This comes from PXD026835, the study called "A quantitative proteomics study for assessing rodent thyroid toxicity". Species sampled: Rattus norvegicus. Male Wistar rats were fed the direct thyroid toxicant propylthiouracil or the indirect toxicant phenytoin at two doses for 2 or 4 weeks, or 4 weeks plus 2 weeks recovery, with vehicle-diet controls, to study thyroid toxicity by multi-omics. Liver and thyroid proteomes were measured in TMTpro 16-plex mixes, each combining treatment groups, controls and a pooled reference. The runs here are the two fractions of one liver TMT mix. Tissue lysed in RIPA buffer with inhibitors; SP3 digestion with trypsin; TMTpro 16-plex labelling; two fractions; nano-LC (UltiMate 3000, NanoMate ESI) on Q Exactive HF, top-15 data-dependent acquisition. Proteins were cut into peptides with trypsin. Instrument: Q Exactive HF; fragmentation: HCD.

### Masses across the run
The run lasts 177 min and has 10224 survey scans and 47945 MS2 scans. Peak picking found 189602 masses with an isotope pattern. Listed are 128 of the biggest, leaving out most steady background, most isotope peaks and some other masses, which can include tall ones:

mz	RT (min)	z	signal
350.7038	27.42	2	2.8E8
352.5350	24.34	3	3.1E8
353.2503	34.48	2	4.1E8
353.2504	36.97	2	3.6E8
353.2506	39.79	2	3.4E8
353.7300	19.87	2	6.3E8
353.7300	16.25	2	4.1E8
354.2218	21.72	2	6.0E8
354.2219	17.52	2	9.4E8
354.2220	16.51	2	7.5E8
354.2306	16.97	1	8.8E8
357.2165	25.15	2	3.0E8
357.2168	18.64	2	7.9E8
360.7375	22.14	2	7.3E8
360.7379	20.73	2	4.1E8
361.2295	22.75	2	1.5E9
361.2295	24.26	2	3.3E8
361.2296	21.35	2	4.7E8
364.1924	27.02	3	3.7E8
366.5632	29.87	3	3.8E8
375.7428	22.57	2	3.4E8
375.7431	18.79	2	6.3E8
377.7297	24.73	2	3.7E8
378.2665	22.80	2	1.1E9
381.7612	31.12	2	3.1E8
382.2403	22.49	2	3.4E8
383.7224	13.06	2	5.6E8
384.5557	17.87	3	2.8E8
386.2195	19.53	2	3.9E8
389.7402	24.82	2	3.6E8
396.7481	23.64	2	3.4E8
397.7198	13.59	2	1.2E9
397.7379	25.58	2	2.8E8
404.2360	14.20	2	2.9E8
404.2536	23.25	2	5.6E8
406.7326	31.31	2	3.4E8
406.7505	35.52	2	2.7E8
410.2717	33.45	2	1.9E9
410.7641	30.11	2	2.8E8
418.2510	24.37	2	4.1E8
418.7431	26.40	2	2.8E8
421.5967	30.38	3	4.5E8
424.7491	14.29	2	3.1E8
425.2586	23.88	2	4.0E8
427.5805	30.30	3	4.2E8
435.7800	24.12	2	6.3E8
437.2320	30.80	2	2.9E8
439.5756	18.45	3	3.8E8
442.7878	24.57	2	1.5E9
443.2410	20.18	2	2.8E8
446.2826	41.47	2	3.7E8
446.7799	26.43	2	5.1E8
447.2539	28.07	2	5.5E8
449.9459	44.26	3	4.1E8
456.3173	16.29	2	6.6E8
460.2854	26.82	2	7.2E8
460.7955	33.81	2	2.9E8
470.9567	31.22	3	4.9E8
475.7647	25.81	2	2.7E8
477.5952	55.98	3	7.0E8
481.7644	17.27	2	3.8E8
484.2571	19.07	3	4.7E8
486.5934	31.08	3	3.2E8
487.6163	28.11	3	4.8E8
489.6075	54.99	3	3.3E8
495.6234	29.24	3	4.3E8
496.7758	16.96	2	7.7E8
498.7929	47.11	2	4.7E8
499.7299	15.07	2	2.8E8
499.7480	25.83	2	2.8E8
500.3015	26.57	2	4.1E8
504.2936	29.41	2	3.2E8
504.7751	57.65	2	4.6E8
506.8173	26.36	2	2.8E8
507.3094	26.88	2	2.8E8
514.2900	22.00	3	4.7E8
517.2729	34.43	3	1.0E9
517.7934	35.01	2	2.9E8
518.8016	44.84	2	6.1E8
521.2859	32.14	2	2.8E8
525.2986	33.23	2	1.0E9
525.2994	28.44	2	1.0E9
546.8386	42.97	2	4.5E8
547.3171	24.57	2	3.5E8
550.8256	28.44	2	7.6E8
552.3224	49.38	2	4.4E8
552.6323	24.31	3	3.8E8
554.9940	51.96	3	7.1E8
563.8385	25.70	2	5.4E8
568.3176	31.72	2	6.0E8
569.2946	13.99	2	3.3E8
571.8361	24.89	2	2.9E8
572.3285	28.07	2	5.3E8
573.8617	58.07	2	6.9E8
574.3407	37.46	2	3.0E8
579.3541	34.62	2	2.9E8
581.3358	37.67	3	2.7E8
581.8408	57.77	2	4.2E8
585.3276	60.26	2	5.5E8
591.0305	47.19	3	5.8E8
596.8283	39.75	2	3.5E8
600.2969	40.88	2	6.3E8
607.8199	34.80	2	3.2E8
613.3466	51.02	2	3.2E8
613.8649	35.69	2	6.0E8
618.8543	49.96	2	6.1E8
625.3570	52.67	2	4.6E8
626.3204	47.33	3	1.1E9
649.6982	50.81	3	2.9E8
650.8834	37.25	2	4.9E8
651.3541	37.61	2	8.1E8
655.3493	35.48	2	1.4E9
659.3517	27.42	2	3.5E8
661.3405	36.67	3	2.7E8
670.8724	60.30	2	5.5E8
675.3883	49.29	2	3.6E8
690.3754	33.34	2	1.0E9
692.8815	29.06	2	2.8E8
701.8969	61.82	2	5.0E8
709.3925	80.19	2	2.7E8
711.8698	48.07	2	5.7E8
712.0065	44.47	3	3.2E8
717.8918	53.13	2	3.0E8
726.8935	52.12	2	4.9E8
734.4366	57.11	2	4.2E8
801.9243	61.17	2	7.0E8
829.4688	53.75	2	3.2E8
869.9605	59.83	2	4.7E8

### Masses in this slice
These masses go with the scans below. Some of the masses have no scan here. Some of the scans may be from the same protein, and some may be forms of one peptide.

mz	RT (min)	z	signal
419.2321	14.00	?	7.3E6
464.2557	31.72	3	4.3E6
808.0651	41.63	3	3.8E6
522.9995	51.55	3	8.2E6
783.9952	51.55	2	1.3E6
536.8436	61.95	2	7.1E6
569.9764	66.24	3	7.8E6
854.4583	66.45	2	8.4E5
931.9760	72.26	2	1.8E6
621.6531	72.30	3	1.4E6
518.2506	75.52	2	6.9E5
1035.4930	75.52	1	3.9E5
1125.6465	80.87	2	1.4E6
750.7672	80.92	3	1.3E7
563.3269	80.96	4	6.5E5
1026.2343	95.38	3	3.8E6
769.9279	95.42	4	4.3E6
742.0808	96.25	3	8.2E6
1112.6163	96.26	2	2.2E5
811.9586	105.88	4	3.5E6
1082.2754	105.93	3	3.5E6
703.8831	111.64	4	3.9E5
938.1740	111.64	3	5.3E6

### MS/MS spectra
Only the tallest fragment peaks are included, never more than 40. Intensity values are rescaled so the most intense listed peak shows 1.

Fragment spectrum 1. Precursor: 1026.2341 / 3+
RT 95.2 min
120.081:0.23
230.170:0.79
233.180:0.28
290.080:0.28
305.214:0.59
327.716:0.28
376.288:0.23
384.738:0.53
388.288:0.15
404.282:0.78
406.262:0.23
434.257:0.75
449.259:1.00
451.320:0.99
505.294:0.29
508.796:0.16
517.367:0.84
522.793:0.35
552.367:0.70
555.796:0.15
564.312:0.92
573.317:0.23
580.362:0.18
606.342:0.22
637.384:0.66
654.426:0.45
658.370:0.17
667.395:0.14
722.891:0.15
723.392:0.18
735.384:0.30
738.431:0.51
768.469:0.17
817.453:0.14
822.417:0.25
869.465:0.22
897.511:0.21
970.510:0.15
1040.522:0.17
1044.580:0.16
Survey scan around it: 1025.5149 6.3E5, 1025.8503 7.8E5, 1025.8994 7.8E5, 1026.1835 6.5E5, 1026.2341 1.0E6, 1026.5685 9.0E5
Peptide candidates:
* (tmtpro)-EATESFATSPLSYRPVAIALDTK(tmtpro) with an M+1 precursor 0.90
Annotation:
120.081:0.23 [F immonium]
230.170:0.79 [unknown]
233.180:0.28 [unknown]
290.080:0.28 [unknown]
305.214:0.59 [intact tag]
327.716:0.28 [unknown]
376.288:0.23 [unknown]
384.738:0.53 [unknown]
388.288:0.15 [unknown]
404.282:0.78 [unknown]
406.262:0.23 [a1]
434.257:0.75 [b1]
449.259:1.00 [unknown]
451.320:0.99 [y1]
505.294:0.29 [b2]
508.796:0.16 [unknown]
517.367:0.84 [unknown]
522.793:0.35 [unknown]
552.367:0.70 [y2]
555.796:0.15 [unknown]
564.312:0.92 [unknown]
573.317:0.23 [unknown]
580.362:0.18 [unknown]
606.342:0.22 [b3]
637.384:0.66 [unknown]
654.426:0.45 [unknown]
658.370:0.17 [unknown]
667.395:0.14 [y3]
722.891:0.15 [unknown]
723.392:0.18 [unknown]
735.384:0.30 [b4]
738.431:0.51 [unknown]
768.469:0.17 [unknown]
817.453:0.14 [unknown]
822.417:0.25 [b5]
869.465:0.22 [unknown]
897.511:0.21 [unknown]
970.510:0.15 [unknown]
1040.522:0.17 [b7]
1044.580:0.16 [unknown]

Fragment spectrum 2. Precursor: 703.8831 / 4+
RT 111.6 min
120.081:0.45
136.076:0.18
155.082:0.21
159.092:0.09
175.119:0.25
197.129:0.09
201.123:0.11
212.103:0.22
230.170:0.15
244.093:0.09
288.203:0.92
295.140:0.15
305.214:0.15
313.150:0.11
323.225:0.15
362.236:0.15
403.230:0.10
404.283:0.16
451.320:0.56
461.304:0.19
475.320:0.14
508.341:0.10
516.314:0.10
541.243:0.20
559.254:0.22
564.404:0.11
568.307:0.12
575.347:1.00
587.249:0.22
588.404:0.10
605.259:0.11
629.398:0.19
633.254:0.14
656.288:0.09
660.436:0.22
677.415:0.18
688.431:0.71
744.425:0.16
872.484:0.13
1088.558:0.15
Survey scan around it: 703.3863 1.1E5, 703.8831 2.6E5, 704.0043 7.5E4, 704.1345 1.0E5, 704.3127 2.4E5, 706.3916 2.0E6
Peptide candidates:
* (tmtpro)-GVNLPNTEVDLPGLSEQDLLDLR with an M+1 precursor 0.99
Annotation:
120.081:0.45 [unknown]
136.076:0.18 [unknown]
155.082:0.21 [internal-PG]
159.092:0.09 [unknown]
175.119:0.25 [y1]
197.129:0.09 [unknown]
201.123:0.11 [internal-LS]
212.103:0.22 [internal-PN]
230.170:0.15 [unknown]
244.093:0.09 [internal-QD]
288.203:0.92 [y2]
295.140:0.15 [internal-PNT-H2O]
305.214:0.15 [intact tag]
313.150:0.11 [internal-PNT]
323.225:0.15 [unknown]
362.236:0.15 [b1]
403.230:0.10 [y3]
404.283:0.16 [unknown]
451.320:0.56 [unknown]
461.304:0.19 [b2]
475.320:0.14 [unknown]
508.341:0.10 [unknown]
516.314:0.10 [y4]
541.243:0.20 [unknown]
559.254:0.22 [unknown]
564.404:0.11 [unknown]
568.307:0.12 [unknown]
575.347:1.00 [b3]
587.249:0.22 [unknown]
588.404:0.10 [unknown]
605.259:0.11 [unknown]
629.398:0.19 [y5]
633.254:0.14 [unknown]
656.288:0.09 [internal-PNTEVD]
660.436:0.22 [a4]
677.415:0.18 [unknown]
688.431:0.71 [b4]
744.425:0.16 [y6]
872.484:0.13 [y7]
1088.558:0.15 [y9]

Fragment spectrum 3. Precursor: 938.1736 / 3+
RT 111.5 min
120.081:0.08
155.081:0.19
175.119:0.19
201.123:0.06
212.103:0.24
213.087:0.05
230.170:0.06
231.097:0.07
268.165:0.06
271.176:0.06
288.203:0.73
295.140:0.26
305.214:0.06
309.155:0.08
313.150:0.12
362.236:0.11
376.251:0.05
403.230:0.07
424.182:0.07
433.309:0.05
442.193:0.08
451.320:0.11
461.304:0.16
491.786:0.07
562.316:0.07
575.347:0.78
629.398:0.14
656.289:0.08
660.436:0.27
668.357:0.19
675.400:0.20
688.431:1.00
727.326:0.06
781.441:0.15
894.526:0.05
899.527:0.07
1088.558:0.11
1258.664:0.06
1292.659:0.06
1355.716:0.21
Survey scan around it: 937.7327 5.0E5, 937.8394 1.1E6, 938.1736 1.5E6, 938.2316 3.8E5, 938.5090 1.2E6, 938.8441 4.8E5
Peptide candidates:
* (tmtpro)-GVNLPNTEVDLPGLSEQDLLDLR with an M+1 precursor 0.99
Annotation:
120.081:0.08 [unknown]
155.081:0.19 [internal-PG]
175.119:0.19 [y1]
201.123:0.06 [internal-LS]
212.103:0.24 [internal-PN]
213.087:0.05 [internal-TE-H2O]
230.170:0.06 [unknown]
231.097:0.07 [internal-TE]
268.165:0.06 [internal-LPG]
271.176:0.06 [y2-NH3]
288.203:0.73 [y2]
295.140:0.26 [internal-PNT-H2O]
305.214:0.06 [intact tag]
309.155:0.08 [unknown]
313.150:0.12 [internal-PNT]
362.236:0.11 [b1]
376.251:0.05 [unknown]
403.230:0.07 [y3]
424.182:0.07 [unknown]
433.309:0.05 [a2]
442.193:0.08 [internal-PNTE]
451.320:0.11 [unknown]
461.304:0.16 [b2]
491.786:0.07 [unknown]
562.316:0.07 [unknown]
575.347:0.78 [b3]
629.398:0.14 [y5]
656.289:0.08 [internal-PNTEVD]
660.436:0.27 [a4]
668.357:0.19 [unknown]
675.400:0.20 [unknown]
688.431:1.00 [b4]
727.326:0.06 [unknown]
781.441:0.15 [unknown]
894.526:0.05 [unknown]
899.527:0.07 [b6]
1088.558:0.11 [y9]
1258.664:0.06 [y11]
1292.659:0.06 [unknown]
1355.716:0.21 [y12]

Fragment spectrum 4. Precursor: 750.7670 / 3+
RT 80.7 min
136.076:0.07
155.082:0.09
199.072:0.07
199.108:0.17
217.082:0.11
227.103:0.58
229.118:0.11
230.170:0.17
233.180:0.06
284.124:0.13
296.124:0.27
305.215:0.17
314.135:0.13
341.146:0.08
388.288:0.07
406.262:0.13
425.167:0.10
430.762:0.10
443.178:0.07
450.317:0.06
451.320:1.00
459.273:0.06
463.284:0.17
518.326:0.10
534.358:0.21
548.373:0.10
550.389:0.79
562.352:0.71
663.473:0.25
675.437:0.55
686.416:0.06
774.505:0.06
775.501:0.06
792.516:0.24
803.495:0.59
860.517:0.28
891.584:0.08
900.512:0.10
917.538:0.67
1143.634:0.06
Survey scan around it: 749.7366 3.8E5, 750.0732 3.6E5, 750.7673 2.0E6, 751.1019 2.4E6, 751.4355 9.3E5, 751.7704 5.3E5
Peptide candidates:
* (tmtpro)-TGVLQGGPESEVEIVK(tmtpro) 0.99
Annotation:
136.076:0.07 [unknown]
155.082:0.09 [internal-GP]
199.072:0.07 [internal-ES-H2O]
199.108:0.17 [internal-PE-CO]
217.082:0.11 [internal-ES]
227.103:0.58 [internal-PE]
229.118:0.11 [internal-EV]
230.170:0.17 [unknown]
233.180:0.06 [unknown]
284.124:0.13 [internal-GPE]
296.124:0.27 [internal-PES-H2O]
305.215:0.17 [intact tag]
314.135:0.13 [internal-PES]
341.146:0.08 [internal-GGPE]
388.288:0.07 [unknown]
406.262:0.13 [b1]
425.167:0.10 [unknown]
430.762:0.10 [unknown]
443.178:0.07 [internal-PESE]
450.317:0.06 [unknown]
451.320:1.00 [y1]
459.273:0.06 [unknown]
463.284:0.17 [b2]
518.326:0.10 [unknown]
534.358:0.21 [a3]
548.373:0.10 [unknown]
550.389:0.79 [y2]
562.352:0.71 [b3]
663.473:0.25 [y3]
675.437:0.55 [b4]
686.416:0.06 [unknown]
774.505:0.06 [y4-H2O]
775.501:0.06 [a5]
792.516:0.24 [y4]
803.495:0.59 [b5]
860.517:0.28 [b6]
891.584:0.08 [y5]
900.512:0.10 [b7-NH3]
917.538:0.67 [b7]
1143.634:0.06 [b9]

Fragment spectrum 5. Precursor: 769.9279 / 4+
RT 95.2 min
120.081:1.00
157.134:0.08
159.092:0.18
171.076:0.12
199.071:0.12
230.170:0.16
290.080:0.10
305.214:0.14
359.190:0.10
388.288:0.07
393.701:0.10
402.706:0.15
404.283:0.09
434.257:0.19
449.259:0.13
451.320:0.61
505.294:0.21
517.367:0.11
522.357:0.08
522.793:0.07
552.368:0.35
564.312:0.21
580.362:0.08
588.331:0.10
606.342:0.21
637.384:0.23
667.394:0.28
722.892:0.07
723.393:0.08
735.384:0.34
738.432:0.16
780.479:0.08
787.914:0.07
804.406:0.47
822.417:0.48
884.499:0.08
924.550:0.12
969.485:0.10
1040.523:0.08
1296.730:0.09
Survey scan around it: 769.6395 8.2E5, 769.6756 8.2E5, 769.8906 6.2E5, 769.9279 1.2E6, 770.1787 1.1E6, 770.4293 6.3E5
Peptide candidates:
* (tmtpro)-EATESFATSPLSYRPVAIALDTK(tmtpro) with an M+1 precursor 0.99
Annotation:
120.081:1.00 [F immonium]
157.134:0.08 [unknown]
159.092:0.18 [unknown]
171.076:0.12 [unknown]
199.071:0.12 [unknown]
230.170:0.16 [unknown]
290.080:0.10 [unknown]
305.214:0.14 [intact tag]
359.190:0.10 [unknown]
388.288:0.07 [unknown]
393.701:0.10 [unknown]
402.706:0.15 [unknown]
404.283:0.09 [unknown]
434.257:0.19 [b1]
449.259:0.13 [unknown]
451.320:0.61 [y1]
505.294:0.21 [b2]
517.367:0.11 [unknown]
522.357:0.08 [unknown]
522.793:0.07 [unknown]
552.368:0.35 [y2]
564.312:0.21 [unknown]
580.362:0.08 [unknown]
588.331:0.10 [b3-H2O]
606.342:0.21 [b3]
637.384:0.23 [unknown]
667.394:0.28 [y3]
722.892:0.07 [unknown]
723.393:0.08 [unknown]
735.384:0.34 [b4]
738.432:0.16 [unknown]
780.479:0.08 [y4]
787.914:0.07 [unknown]
804.406:0.47 [b5-H2O]
822.417:0.48 [b5]
884.499:0.08 [unknown]
924.550:0.12 [y14²⁺]
969.485:0.10 [b6]
1040.523:0.08 [b7]
1296.730:0.09 [unknown]

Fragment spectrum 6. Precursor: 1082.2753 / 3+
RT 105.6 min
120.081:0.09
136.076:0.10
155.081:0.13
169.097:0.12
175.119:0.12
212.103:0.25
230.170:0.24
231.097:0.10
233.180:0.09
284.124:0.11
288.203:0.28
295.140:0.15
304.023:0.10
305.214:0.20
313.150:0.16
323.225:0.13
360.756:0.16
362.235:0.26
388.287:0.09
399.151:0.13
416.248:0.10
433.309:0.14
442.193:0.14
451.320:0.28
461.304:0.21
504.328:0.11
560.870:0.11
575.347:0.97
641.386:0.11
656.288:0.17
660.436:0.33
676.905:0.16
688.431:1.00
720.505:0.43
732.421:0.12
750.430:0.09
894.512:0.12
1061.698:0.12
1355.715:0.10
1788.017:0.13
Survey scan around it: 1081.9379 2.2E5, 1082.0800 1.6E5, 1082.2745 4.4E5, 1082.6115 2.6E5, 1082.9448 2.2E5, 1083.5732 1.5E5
Peptide candidates:
* (tmtpro)-K(tmtpro)GVNLPNTEVDLPGLSEQDLLDLR with an M+1 precursor 0.60
Annotation:
120.081:0.09 [unknown]
136.076:0.10 [unknown]
155.081:0.13 [unknown]
169.097:0.12 [unknown]
175.119:0.12 [y1]
212.103:0.25 [unknown]
230.170:0.24 [unknown]
231.097:0.10 [unknown]
233.180:0.09 [unknown]
284.124:0.11 [unknown]
288.203:0.28 [y2]
295.140:0.15 [unknown]
304.023:0.10 [unknown]
305.214:0.20 [intact tag]
313.150:0.16 [unknown]
323.225:0.13 [unknown]
360.756:0.16 [unknown]
362.235:0.26 [unknown]
388.287:0.09 [unknown]
399.151:0.13 [unknown]
416.248:0.10 [unknown]
433.309:0.14 [unknown]
442.193:0.14 [unknown]
451.320:0.28 [unknown]
461.304:0.21 [unknown]
504.328:0.11 [b4²⁺]
560.870:0.11 [b5²⁺]
575.347:0.97 [unknown]
641.386:0.11 [unknown]
656.288:0.17 [unknown]
660.436:0.33 [unknown]
676.905:0.16 [unknown]
688.431:1.00 [unknown]
720.505:0.43 [unknown]
732.421:0.12 [unknown]
750.430:0.09 [unknown]
894.512:0.12 [unknown]
1061.698:0.12 [unknown]
1355.715:0.10 [y12]
1788.017:0.13 [unknown]

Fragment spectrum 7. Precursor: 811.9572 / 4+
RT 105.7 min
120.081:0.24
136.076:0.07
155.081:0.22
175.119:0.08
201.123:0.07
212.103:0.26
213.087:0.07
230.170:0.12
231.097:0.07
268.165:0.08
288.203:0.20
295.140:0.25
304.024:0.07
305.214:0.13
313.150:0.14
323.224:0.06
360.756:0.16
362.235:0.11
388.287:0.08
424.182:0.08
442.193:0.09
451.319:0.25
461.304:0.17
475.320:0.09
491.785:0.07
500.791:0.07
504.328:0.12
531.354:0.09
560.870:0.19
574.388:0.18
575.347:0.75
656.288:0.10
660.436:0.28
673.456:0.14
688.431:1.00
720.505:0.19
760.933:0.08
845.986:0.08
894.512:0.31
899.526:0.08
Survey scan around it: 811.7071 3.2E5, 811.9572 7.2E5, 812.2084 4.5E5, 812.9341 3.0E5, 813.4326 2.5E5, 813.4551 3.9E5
Peptide candidates:
* (tmtpro)-K(tmtpro)GVNLPNTEVDLPGLSEQDLLDLR with an M+1 precursor 0.55
Annotation:
120.081:0.24 [unknown]
136.076:0.07 [unknown]
155.081:0.22 [unknown]
175.119:0.08 [y1]
201.123:0.07 [unknown]
212.103:0.26 [unknown]
213.087:0.07 [unknown]
230.170:0.12 [unknown]
231.097:0.07 [unknown]
268.165:0.08 [unknown]
288.203:0.20 [y2]
295.140:0.25 [unknown]
304.024:0.07 [unknown]
305.214:0.13 [intact tag]
313.150:0.14 [unknown]
323.224:0.06 [unknown]
360.756:0.16 [unknown]
362.235:0.11 [unknown]
388.287:0.08 [unknown]
424.182:0.08 [unknown]
442.193:0.09 [unknown]
451.319:0.25 [unknown]
461.304:0.17 [unknown]
475.320:0.09 [unknown]
491.785:0.07 [unknown]
500.791:0.07 [unknown]
504.328:0.12 [b4²⁺]
531.354:0.09 [unknown]
560.870:0.19 [b5²⁺]
574.388:0.18 [unknown]
575.347:0.75 [unknown]
656.288:0.10 [unknown]
660.436:0.28 [unknown]
673.456:0.14 [unknown]
688.431:1.00 [unknown]
720.505:0.19 [unknown]
760.933:0.08 [unknown]
845.986:0.08 [unknown]
894.512:0.31 [unknown]
899.526:0.08 [unknown]

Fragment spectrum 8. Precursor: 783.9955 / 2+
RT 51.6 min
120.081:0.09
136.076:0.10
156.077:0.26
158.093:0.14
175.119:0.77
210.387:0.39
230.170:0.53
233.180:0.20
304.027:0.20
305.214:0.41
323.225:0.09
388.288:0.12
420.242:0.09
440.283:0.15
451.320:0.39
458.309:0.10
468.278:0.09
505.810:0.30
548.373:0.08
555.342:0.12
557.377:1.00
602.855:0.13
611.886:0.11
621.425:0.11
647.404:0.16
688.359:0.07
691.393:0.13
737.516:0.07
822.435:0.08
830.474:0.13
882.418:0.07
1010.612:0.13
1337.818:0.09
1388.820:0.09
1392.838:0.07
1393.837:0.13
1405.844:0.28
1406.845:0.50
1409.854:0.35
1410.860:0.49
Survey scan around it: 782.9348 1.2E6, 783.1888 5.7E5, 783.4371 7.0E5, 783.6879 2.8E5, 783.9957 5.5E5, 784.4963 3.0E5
Peptide candidates:
* (tmtpro)-K(tmtpro)ASDVLAVR 0.99
Annotation:
120.081:0.09 [unknown]
136.076:0.10 [unknown]
156.077:0.26 [unknown]
158.093:0.14 [y1-NH3]
175.119:0.77 [y1]
210.387:0.39 [unknown]
230.170:0.53 [unknown]
233.180:0.20 [unknown]
304.027:0.20 [unknown]
305.214:0.41 [intact tag]
323.225:0.09 [unknown]
388.288:0.12 [unknown]
420.242:0.09 [unknown]
440.283:0.15 [unknown]
451.320:0.39 [unknown]
458.309:0.10 [y4]
468.278:0.09 [unknown]
505.810:0.30 [b4²⁺]
548.373:0.08 [unknown]
555.342:0.12 [b5²⁺]
557.377:1.00 [y5]
602.855:0.13 [unknown]
611.886:0.11 [b6²⁺]
621.425:0.11 [unknown]
647.404:0.16 [b7²⁺]
688.359:0.07 [unknown]
691.393:0.13 [unknown]
737.516:0.07 [b1]
822.435:0.08 [unknown]
830.474:0.13 [y8]
882.418:0.07 [unknown]
1010.612:0.13 [b4]
1337.818:0.09 [unknown]
1388.820:0.09 [unknown]
1392.838:0.07 [unknown]
1393.837:0.13 [unknown]
1405.844:0.28 [unknown]
1406.845:0.50 [unknown]
1409.854:0.35 [unknown]
1410.860:0.49 [unknown]

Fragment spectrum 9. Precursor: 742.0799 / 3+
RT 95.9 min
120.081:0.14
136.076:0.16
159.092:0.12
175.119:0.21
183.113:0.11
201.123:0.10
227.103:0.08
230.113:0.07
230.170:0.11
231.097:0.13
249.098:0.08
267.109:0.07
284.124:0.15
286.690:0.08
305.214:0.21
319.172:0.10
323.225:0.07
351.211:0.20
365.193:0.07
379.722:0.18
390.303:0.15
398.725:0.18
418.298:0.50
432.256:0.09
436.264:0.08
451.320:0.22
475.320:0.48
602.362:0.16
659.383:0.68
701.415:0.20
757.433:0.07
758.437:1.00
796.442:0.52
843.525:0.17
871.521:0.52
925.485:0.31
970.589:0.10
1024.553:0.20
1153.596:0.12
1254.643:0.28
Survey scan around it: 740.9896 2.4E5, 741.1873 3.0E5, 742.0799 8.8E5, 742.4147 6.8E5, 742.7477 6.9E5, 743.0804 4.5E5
Peptide candidates:
* (tmtpro)-IGPEGLVTEVEHGGILGSR 0.99
Annotation:
120.081:0.14 [unknown]
136.076:0.16 [unknown]
159.092:0.12 [unknown]
175.119:0.21 [y1]
183.113:0.11 [internal-VT-H2O]
201.123:0.10 [internal-VT]
227.103:0.08 [internal-PE]
230.113:0.07 [unknown]
230.170:0.11 [unknown]
231.097:0.13 [internal-TE]
249.098:0.08 [internal-EH-H2O]
267.109:0.07 [internal-EH]
284.124:0.15 [internal-GPE]
286.690:0.08 [unknown]
305.214:0.21 [intact tag]
319.172:0.10 [y3]
323.225:0.07 [unknown]
351.211:0.20 [unknown]
365.193:0.07 [internal-HGGI]
379.722:0.18 [unknown]
390.303:0.15 [a1]
398.725:0.18 [y8²⁺]
418.298:0.50 [b1]
432.256:0.09 [y4]
436.264:0.08 [unknown]
451.320:0.22 [unknown]
475.320:0.48 [b2]
602.362:0.16 [y6]
659.383:0.68 [y7]
701.415:0.20 [b4]
757.433:0.07 [unknown]
758.437:1.00 [b5]
796.442:0.52 [y8]
843.525:0.17 [a6]
871.521:0.52 [b6]
925.485:0.31 [y9]
970.589:0.10 [b7]
1024.553:0.20 [y10]
1153.596:0.12 [y11]
1254.643:0.28 [y12]

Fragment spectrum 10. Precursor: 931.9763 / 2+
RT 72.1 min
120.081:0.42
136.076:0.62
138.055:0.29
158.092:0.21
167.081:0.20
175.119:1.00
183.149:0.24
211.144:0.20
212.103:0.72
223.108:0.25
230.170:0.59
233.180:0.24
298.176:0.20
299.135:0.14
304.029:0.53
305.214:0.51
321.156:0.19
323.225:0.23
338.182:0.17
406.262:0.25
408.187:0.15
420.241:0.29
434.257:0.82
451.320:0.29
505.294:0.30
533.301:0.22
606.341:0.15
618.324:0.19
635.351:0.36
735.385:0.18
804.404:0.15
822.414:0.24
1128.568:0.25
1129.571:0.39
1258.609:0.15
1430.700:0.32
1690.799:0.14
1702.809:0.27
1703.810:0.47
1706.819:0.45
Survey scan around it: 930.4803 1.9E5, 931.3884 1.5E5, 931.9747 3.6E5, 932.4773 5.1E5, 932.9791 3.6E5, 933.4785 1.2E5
Peptide candidates:
* (tmtpro)-EATESFATSPLSYR 0.99
Annotation:
120.081:0.42 [F immonium]
136.076:0.62 [Y immonium]
138.055:0.29 [unknown]
158.092:0.21 [y1-NH3]
167.081:0.20 [unknown]
175.119:1.00 [y1]
183.149:0.24 [internal-PL-CO]
211.144:0.20 [internal-PL]
212.103:0.72 [unknown]
223.108:0.25 [unknown]
230.170:0.59 [unknown]
233.180:0.24 [unknown]
298.176:0.20 [internal-SPL]
299.135:0.14 [unknown]
304.029:0.53 [unknown]
305.214:0.51 [intact tag]
321.156:0.19 [y2-NH3]
323.225:0.23 [unknown]
338.182:0.17 [y2]
406.262:0.25 [a1]
408.187:0.15 [y3-NH3]
420.241:0.29 [unknown]
434.257:0.82 [b1]
451.320:0.29 [unknown]
505.294:0.30 [b2]
533.301:0.22 [unknown]
606.341:0.15 [b3]
618.324:0.19 [y5-NH3]
635.351:0.36 [y5]
735.385:0.18 [b4]
804.404:0.15 [b5-H2O]
822.414:0.24 [b5]
1128.568:0.25 [y10]
1129.571:0.39 [unknown]
1258.609:0.15 [unknown]
1430.700:0.32 [unknown]
1690.799:0.14 [unknown]
1702.809:0.27 [unknown]
1703.810:0.47 [unknown]
1706.819:0.45 [unknown]

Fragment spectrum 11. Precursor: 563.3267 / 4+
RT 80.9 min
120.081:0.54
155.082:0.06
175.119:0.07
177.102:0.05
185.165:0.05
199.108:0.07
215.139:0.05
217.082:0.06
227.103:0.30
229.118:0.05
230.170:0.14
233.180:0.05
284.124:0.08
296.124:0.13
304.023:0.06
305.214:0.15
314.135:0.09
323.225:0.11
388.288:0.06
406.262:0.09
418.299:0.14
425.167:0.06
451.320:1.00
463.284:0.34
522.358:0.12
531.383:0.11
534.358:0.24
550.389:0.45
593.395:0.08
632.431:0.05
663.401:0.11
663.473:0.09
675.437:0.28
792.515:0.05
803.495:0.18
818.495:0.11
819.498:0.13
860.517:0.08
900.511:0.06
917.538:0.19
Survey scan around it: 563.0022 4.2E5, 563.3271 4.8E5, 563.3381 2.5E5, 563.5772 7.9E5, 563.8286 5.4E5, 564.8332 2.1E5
The same neutral mass as scan 4, in a different charge state and at about the same time. The peaks in common include that scan's b4, b5, b6, b7, y1, y2, y3 and y4.
Peptide candidates:
* (tmtpro)-TGVLQGGPESEVEIVK(tmtpro) 0.99
Annotation:
120.081:0.54 [unknown]
155.082:0.06 [internal-GP]
175.119:0.07 [unknown]
177.102:0.05 [unknown]
185.165:0.05 [unknown]
199.108:0.07 [internal-PE-CO]
215.139:0.05 [unknown]
217.082:0.06 [internal-ES]
227.103:0.30 [internal-PE]
229.118:0.05 [internal-EV]
230.170:0.14 [unknown]
233.180:0.05 [unknown]
284.124:0.08 [internal-GPE]
296.124:0.13 [internal-PES-H2O]
304.023:0.06 [unknown]
305.214:0.15 [intact tag]
314.135:0.09 [internal-PES]
323.225:0.11 [unknown]
388.288:0.06 [unknown]
406.262:0.09 [b1]
418.299:0.14 [unknown]
425.167:0.06 [unknown]
451.320:1.00 [y1]
463.284:0.34 [b2]
522.358:0.12 [unknown]
531.383:0.11 [unknown]
534.358:0.24 [a3]
550.389:0.45 [y2]
593.395:0.08 [unknown]
632.431:0.05 [unknown]
663.401:0.11 [unknown]
663.473:0.09 [y3]
675.437:0.28 [b4]
792.515:0.05 [y4]
803.495:0.18 [b5]
818.495:0.11 [unknown]
819.498:0.13 [unknown]
860.517:0.08 [b6]
900.511:0.06 [b7-NH3]
917.538:0.19 [b7]

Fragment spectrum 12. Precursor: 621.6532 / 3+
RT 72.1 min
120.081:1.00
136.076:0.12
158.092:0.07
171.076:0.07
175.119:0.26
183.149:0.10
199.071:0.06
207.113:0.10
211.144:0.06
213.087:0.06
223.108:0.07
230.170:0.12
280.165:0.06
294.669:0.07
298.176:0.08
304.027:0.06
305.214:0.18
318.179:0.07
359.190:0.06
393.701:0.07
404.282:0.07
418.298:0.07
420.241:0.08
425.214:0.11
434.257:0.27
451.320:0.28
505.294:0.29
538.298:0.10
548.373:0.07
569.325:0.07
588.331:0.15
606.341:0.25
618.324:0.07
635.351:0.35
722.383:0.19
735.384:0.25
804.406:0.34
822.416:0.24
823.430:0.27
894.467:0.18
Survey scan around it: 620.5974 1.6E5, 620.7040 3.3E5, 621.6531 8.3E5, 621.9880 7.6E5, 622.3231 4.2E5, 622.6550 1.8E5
The same neutral mass as scan 10, at another charge and at about the same time. The peaks in common include that scan's b1, b2, b3, b4, b5, y1 and y5.
Peptide candidates:
* (tmtpro)-EATESFATSPLSYR 0.99
Annotation:
120.081:1.00 [F immonium]
136.076:0.12 [Y immonium]
158.092:0.07 [y1-NH3]
171.076:0.07 [unknown]
175.119:0.26 [y1]
183.149:0.10 [internal-PL-CO]
199.071:0.06 [unknown]
207.113:0.10 [unknown]
211.144:0.06 [internal-PL]
213.087:0.06 [unknown]
223.108:0.07 [unknown]
230.170:0.12 [unknown]
280.165:0.06 [internal-SPL-H2O]
294.669:0.07 [unknown]
298.176:0.08 [internal-SPL]
304.027:0.06 [unknown]
305.214:0.18 [intact tag]
318.179:0.07 [y5²⁺]
359.190:0.06 [unknown]
393.701:0.07 [unknown]
404.282:0.07 [unknown]
418.298:0.07 [unknown]
420.241:0.08 [unknown]
425.214:0.11 [y3]
434.257:0.27 [b1]
451.320:0.28 [unknown]
505.294:0.29 [b2]
538.298:0.10 [y4]
548.373:0.07 [unknown]
569.325:0.07 [unknown]
588.331:0.15 [b3-H2O]
606.341:0.25 [b3]
618.324:0.07 [y5-NH3]
635.351:0.35 [y5]
722.383:0.19 [y6]
735.384:0.25 [b4]
804.406:0.34 [b5-H2O]
822.416:0.24 [b5]
823.430:0.27 [y7]
894.467:0.18 [y8]

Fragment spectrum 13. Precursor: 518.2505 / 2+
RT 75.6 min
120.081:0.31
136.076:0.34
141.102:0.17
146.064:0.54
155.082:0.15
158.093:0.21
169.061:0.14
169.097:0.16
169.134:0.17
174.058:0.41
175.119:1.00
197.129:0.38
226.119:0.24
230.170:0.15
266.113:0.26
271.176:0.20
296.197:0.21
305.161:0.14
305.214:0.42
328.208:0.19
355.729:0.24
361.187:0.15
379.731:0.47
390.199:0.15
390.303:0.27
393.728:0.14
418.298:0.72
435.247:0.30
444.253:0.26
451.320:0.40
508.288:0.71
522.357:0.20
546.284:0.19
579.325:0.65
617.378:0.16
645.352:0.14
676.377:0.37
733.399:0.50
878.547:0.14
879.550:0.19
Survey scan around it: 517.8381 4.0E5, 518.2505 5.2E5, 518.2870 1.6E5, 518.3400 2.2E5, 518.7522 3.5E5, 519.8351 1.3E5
Peptide candidates:
* (ac)-MEGPAGYLR 0.99
Annotation:
120.081:0.31 [unknown]
136.076:0.34 [Y immonium]
141.102:0.17 [internal-PA-CO]
146.064:0.54 [a1]
155.082:0.15 [internal-GP]
158.093:0.21 [y1-NH3]
169.061:0.14 [unknown]
169.097:0.16 [internal-PA]
169.134:0.17 [unknown]
174.058:0.41 [b1]
175.119:1.00 [y1]
197.129:0.38 [unknown]
226.119:0.24 [internal-GPA]
230.170:0.15 [unknown]
266.113:0.26 [unknown]
271.176:0.20 [y2-NH3]
296.197:0.21 [unknown]
305.161:0.14 [unknown]
305.214:0.42 [unknown]
328.208:0.19 [unknown]
355.729:0.24 [unknown]
361.187:0.15 [unknown]
379.731:0.47 [unknown]
390.199:0.15 [unknown]
390.303:0.27 [unknown]
393.728:0.14 [unknown]
418.298:0.72 [unknown]
435.247:0.30 [unknown]
444.253:0.26 [unknown]
451.320:0.40 [unknown]
508.288:0.71 [y4]
522.357:0.20 [unknown]
546.284:0.19 [unknown]
579.325:0.65 [y5]
617.378:0.16 [unknown]
645.352:0.14 [unknown]
676.377:0.37 [y6]
733.399:0.50 [y7]
878.547:0.14 [unknown]
879.550:0.19 [unknown]

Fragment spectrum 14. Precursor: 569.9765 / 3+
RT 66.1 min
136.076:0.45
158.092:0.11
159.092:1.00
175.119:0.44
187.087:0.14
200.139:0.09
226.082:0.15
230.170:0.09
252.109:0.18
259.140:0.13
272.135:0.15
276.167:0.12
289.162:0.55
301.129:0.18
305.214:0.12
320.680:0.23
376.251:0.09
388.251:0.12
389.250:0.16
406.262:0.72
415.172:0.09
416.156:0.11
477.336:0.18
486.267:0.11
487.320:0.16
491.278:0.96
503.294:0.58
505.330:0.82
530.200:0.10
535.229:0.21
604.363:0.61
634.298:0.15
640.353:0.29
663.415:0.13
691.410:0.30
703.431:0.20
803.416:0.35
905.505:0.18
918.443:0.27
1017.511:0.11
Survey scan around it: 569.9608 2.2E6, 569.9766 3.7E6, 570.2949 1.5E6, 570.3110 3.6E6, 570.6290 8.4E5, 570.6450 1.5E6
Peptide candidates:
* (tmtpro)-TVWVDYHNITR 0.99
Annotation:
136.076:0.45 [Y immonium]
158.092:0.11 [y1-NH3]
159.092:1.00 [W immonium]
175.119:0.44 [y1]
187.087:0.14 [unknown]
200.139:0.09 [unknown]
226.082:0.15 [unknown]
230.170:0.09 [unknown]
252.109:0.18 [internal-HN]
259.140:0.13 [y2-NH3]
272.135:0.15 [unknown]
276.167:0.12 [y2]
289.162:0.55 [unknown]
301.129:0.18 [internal-YH]
305.214:0.12 [intact tag]
320.680:0.23 [y5²⁺]
376.251:0.09 [unknown]
388.251:0.12 [unknown]
389.250:0.16 [y3]
406.262:0.72 [b1]
415.172:0.09 [internal-YHN]
416.156:0.11 [internal-DYH]
477.336:0.18 [a2]
486.267:0.11 [y4-NH3]
487.320:0.16 [b2-H2O]
491.278:0.96 [unknown]
503.294:0.58 [y4]
505.330:0.82 [b2]
530.200:0.10 [internal-DYHN]
535.229:0.21 [unknown]
604.363:0.61 [unknown]
634.298:0.15 [unknown]
640.353:0.29 [y5]
663.415:0.13 [a3]
691.410:0.30 [b3]
703.431:0.20 [unknown]
803.416:0.35 [y6]
905.505:0.18 [b5]
918.443:0.27 [y7]
1017.511:0.11 [y8]

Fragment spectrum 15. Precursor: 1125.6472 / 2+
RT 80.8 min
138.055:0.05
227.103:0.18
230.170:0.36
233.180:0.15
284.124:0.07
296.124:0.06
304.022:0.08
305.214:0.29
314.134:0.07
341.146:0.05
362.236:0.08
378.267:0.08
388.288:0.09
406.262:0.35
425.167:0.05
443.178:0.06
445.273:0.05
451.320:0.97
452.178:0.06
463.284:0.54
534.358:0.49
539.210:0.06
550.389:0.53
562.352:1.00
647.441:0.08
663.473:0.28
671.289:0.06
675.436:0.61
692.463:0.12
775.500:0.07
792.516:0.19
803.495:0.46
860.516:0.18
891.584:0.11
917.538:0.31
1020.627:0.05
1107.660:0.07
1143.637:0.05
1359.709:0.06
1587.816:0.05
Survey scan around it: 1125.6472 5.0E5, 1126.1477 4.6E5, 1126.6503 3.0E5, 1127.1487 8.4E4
Same neutral mass as scan 4, at another charge and at about the same time. The peaks in common include that scan's b6, b7, b9, y1, y2, y3, y4 and y5.
Peptide candidates:
* (tmtpro)-TGVLQGGPESEVEIVK(tmtpro) 0.99
Annotation:
138.055:0.05 [unknown]
227.103:0.18 [internal-PE]
230.170:0.36 [unknown]
233.180:0.15 [unknown]
284.124:0.07 [internal-GPE]
296.124:0.06 [internal-PES-H2O]
304.022:0.08 [unknown]
305.214:0.29 [intact tag]
314.134:0.07 [internal-PES]
341.146:0.05 [internal-GGPE]
362.236:0.08 [unknown]
378.267:0.08 [a1]
388.288:0.09 [unknown]
406.262:0.35 [b1]
425.167:0.05 [unknown]
443.178:0.06 [internal-PESE]
445.273:0.05 [b2-H2O]
451.320:0.97 [y1]
452.178:0.06 [unknown]
463.284:0.54 [b2]
534.358:0.49 [a3]
539.210:0.06 [unknown]
550.389:0.53 [y2]
562.352:1.00 [b3]
647.441:0.08 [a4]
663.473:0.28 [y3]
671.289:0.06 [internal-PESEVE]
675.436:0.61 [b4]
692.463:0.12 [unknown]
775.500:0.07 [a5]
792.516:0.19 [y4]
803.495:0.46 [b5]
860.516:0.18 [b6]
891.584:0.11 [y5]
917.538:0.31 [b7]
1020.627:0.05 [y6]
1107.660:0.07 [y7]
1143.637:0.05 [b9]
1359.709:0.06 [b11]
1587.816:0.05 [b13]

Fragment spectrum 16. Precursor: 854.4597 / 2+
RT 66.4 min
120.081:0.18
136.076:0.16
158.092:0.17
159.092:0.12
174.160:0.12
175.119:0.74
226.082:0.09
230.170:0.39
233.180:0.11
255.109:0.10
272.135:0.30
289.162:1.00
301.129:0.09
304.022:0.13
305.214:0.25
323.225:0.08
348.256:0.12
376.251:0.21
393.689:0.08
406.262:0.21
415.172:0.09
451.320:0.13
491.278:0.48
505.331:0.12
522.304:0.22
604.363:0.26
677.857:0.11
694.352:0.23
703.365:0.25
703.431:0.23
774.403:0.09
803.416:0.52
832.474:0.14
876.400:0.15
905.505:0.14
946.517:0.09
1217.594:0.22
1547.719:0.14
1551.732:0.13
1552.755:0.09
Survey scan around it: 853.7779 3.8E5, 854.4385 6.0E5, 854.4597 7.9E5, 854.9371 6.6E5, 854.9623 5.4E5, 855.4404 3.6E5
The same neutral mass as scan 14, in a different charge state and at about the same time. Recurring here: that scan's b1, b2, b5, y1 and y6.
Peptide candidates:
* (tmtpro)-TVWVDYHNITR 0.90
Annotation:
120.081:0.18 [unknown]
136.076:0.16 [Y immonium]
158.092:0.17 [y1-NH3]
159.092:0.12 [W immonium]
174.160:0.12 [unknown]
175.119:0.74 [y1]
226.082:0.09 [unknown]
230.170:0.39 [unknown]
233.180:0.11 [unknown]
255.109:0.10 [unknown]
272.135:0.30 [unknown]
289.162:1.00 [unknown]
301.129:0.09 [unknown]
304.022:0.13 [unknown]
305.214:0.25 [intact tag]
323.225:0.08 [unknown]
348.256:0.12 [unknown]
376.251:0.21 [unknown]
393.689:0.08 [unknown]
406.262:0.21 [b1]
415.172:0.09 [internal-YHN]
451.320:0.13 [unknown]
491.278:0.48 [unknown]
505.331:0.12 [b2]
522.304:0.22 [unknown]
604.363:0.26 [unknown]
677.857:0.11 [unknown]
694.352:0.23 [unknown]
703.365:0.25 [unknown]
703.431:0.23 [unknown]
774.403:0.09 [unknown]
803.416:0.52 [y6]
832.474:0.14 [unknown]
876.400:0.15 [unknown]
905.505:0.14 [b5]
946.517:0.09 [unknown]
1217.594:0.22 [unknown]
1547.719:0.14 [unknown]
1551.732:0.13 [unknown]
1552.755:0.09 [unknown]
Probably mixed in: (tmtpro)-ADIVENQVMDNR (2+, m/z 854.44): 289.162 y2 | 491.278 b2 | 604.363 b3 | 703.431 b4 | 832.474 b5 | 876.400 y7 | 946.517 b6 | 1217.594 y10

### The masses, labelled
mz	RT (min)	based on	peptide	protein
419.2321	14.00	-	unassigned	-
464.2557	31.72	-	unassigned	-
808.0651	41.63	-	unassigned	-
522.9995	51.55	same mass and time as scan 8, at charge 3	(tmtpro)-K(tmtpro)ASDVLAVR	Pklr
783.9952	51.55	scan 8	(tmtpro)-K(tmtpro)ASDVLAVR	Pklr
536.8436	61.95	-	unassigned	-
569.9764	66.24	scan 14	(tmtpro)-TVWVDYHNITR	Pklr
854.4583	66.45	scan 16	(tmtpro)-TVWVDYHNITR	Pklr
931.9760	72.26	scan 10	(tmtpro)-EATESFATSPLSYR	Pklr
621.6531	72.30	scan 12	(tmtpro)-EATESFATSPLSYR	Pklr
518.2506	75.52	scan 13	(ac)-MEGPAGYLR	a variant or close relative of Pklr
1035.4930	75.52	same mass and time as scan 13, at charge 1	(ac)-MEGPAGYLR	a variant or close relative of Pklr
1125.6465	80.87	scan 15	(tmtpro)-TGVLQGGPESEVEIVK(tmtpro)	Pklr
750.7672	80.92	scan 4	(tmtpro)-TGVLQGGPESEVEIVK(tmtpro)	Pklr
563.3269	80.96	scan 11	(tmtpro)-TGVLQGGPESEVEIVK(tmtpro)	Pklr
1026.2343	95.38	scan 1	(tmtpro)-EATESFATSPLSYRPVAIALDTK(tmtpro) with an M+1 precursor	Pklr
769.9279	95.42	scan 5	(tmtpro)-EATESFATSPLSYRPVAIALDTK(tmtpro) with an M+1 precursor	Pklr
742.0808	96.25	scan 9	(tmtpro)-IGPEGLVTEVEHGGILGSR	Pklr
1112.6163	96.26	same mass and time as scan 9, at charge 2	(tmtpro)-IGPEGLVTEVEHGGILGSR	Pklr
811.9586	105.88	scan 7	(tmtpro)-K(tmtpro)GVNLPNTEVDLPGLSEQDLLDLR with an M+1 precursor (uncertain)	Pklr, if the peptide is right
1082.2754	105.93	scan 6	(tmtpro)-K(tmtpro)GVNLPNTEVDLPGLSEQDLLDLR with an M+1 precursor (uncertain)	Pklr, if the peptide is right
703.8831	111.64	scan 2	(tmtpro)-GVNLPNTEVDLPGLSEQDLLDLR with an M+1 precursor	Pklr
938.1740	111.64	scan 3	(tmtpro)-GVNLPNTEVDLPGLSEQDLLDLR with an M+1 precursor	Pklr

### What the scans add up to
- Scans 1, 2, 3, 4, 5, 8, 9, 10, 11, 12, 13, 14, 15 and 16: 8 peptides of Pyruvate kinase PKLR (Pklr, P12928) or of its close relatives. Scans 6 and 7 may belong here too.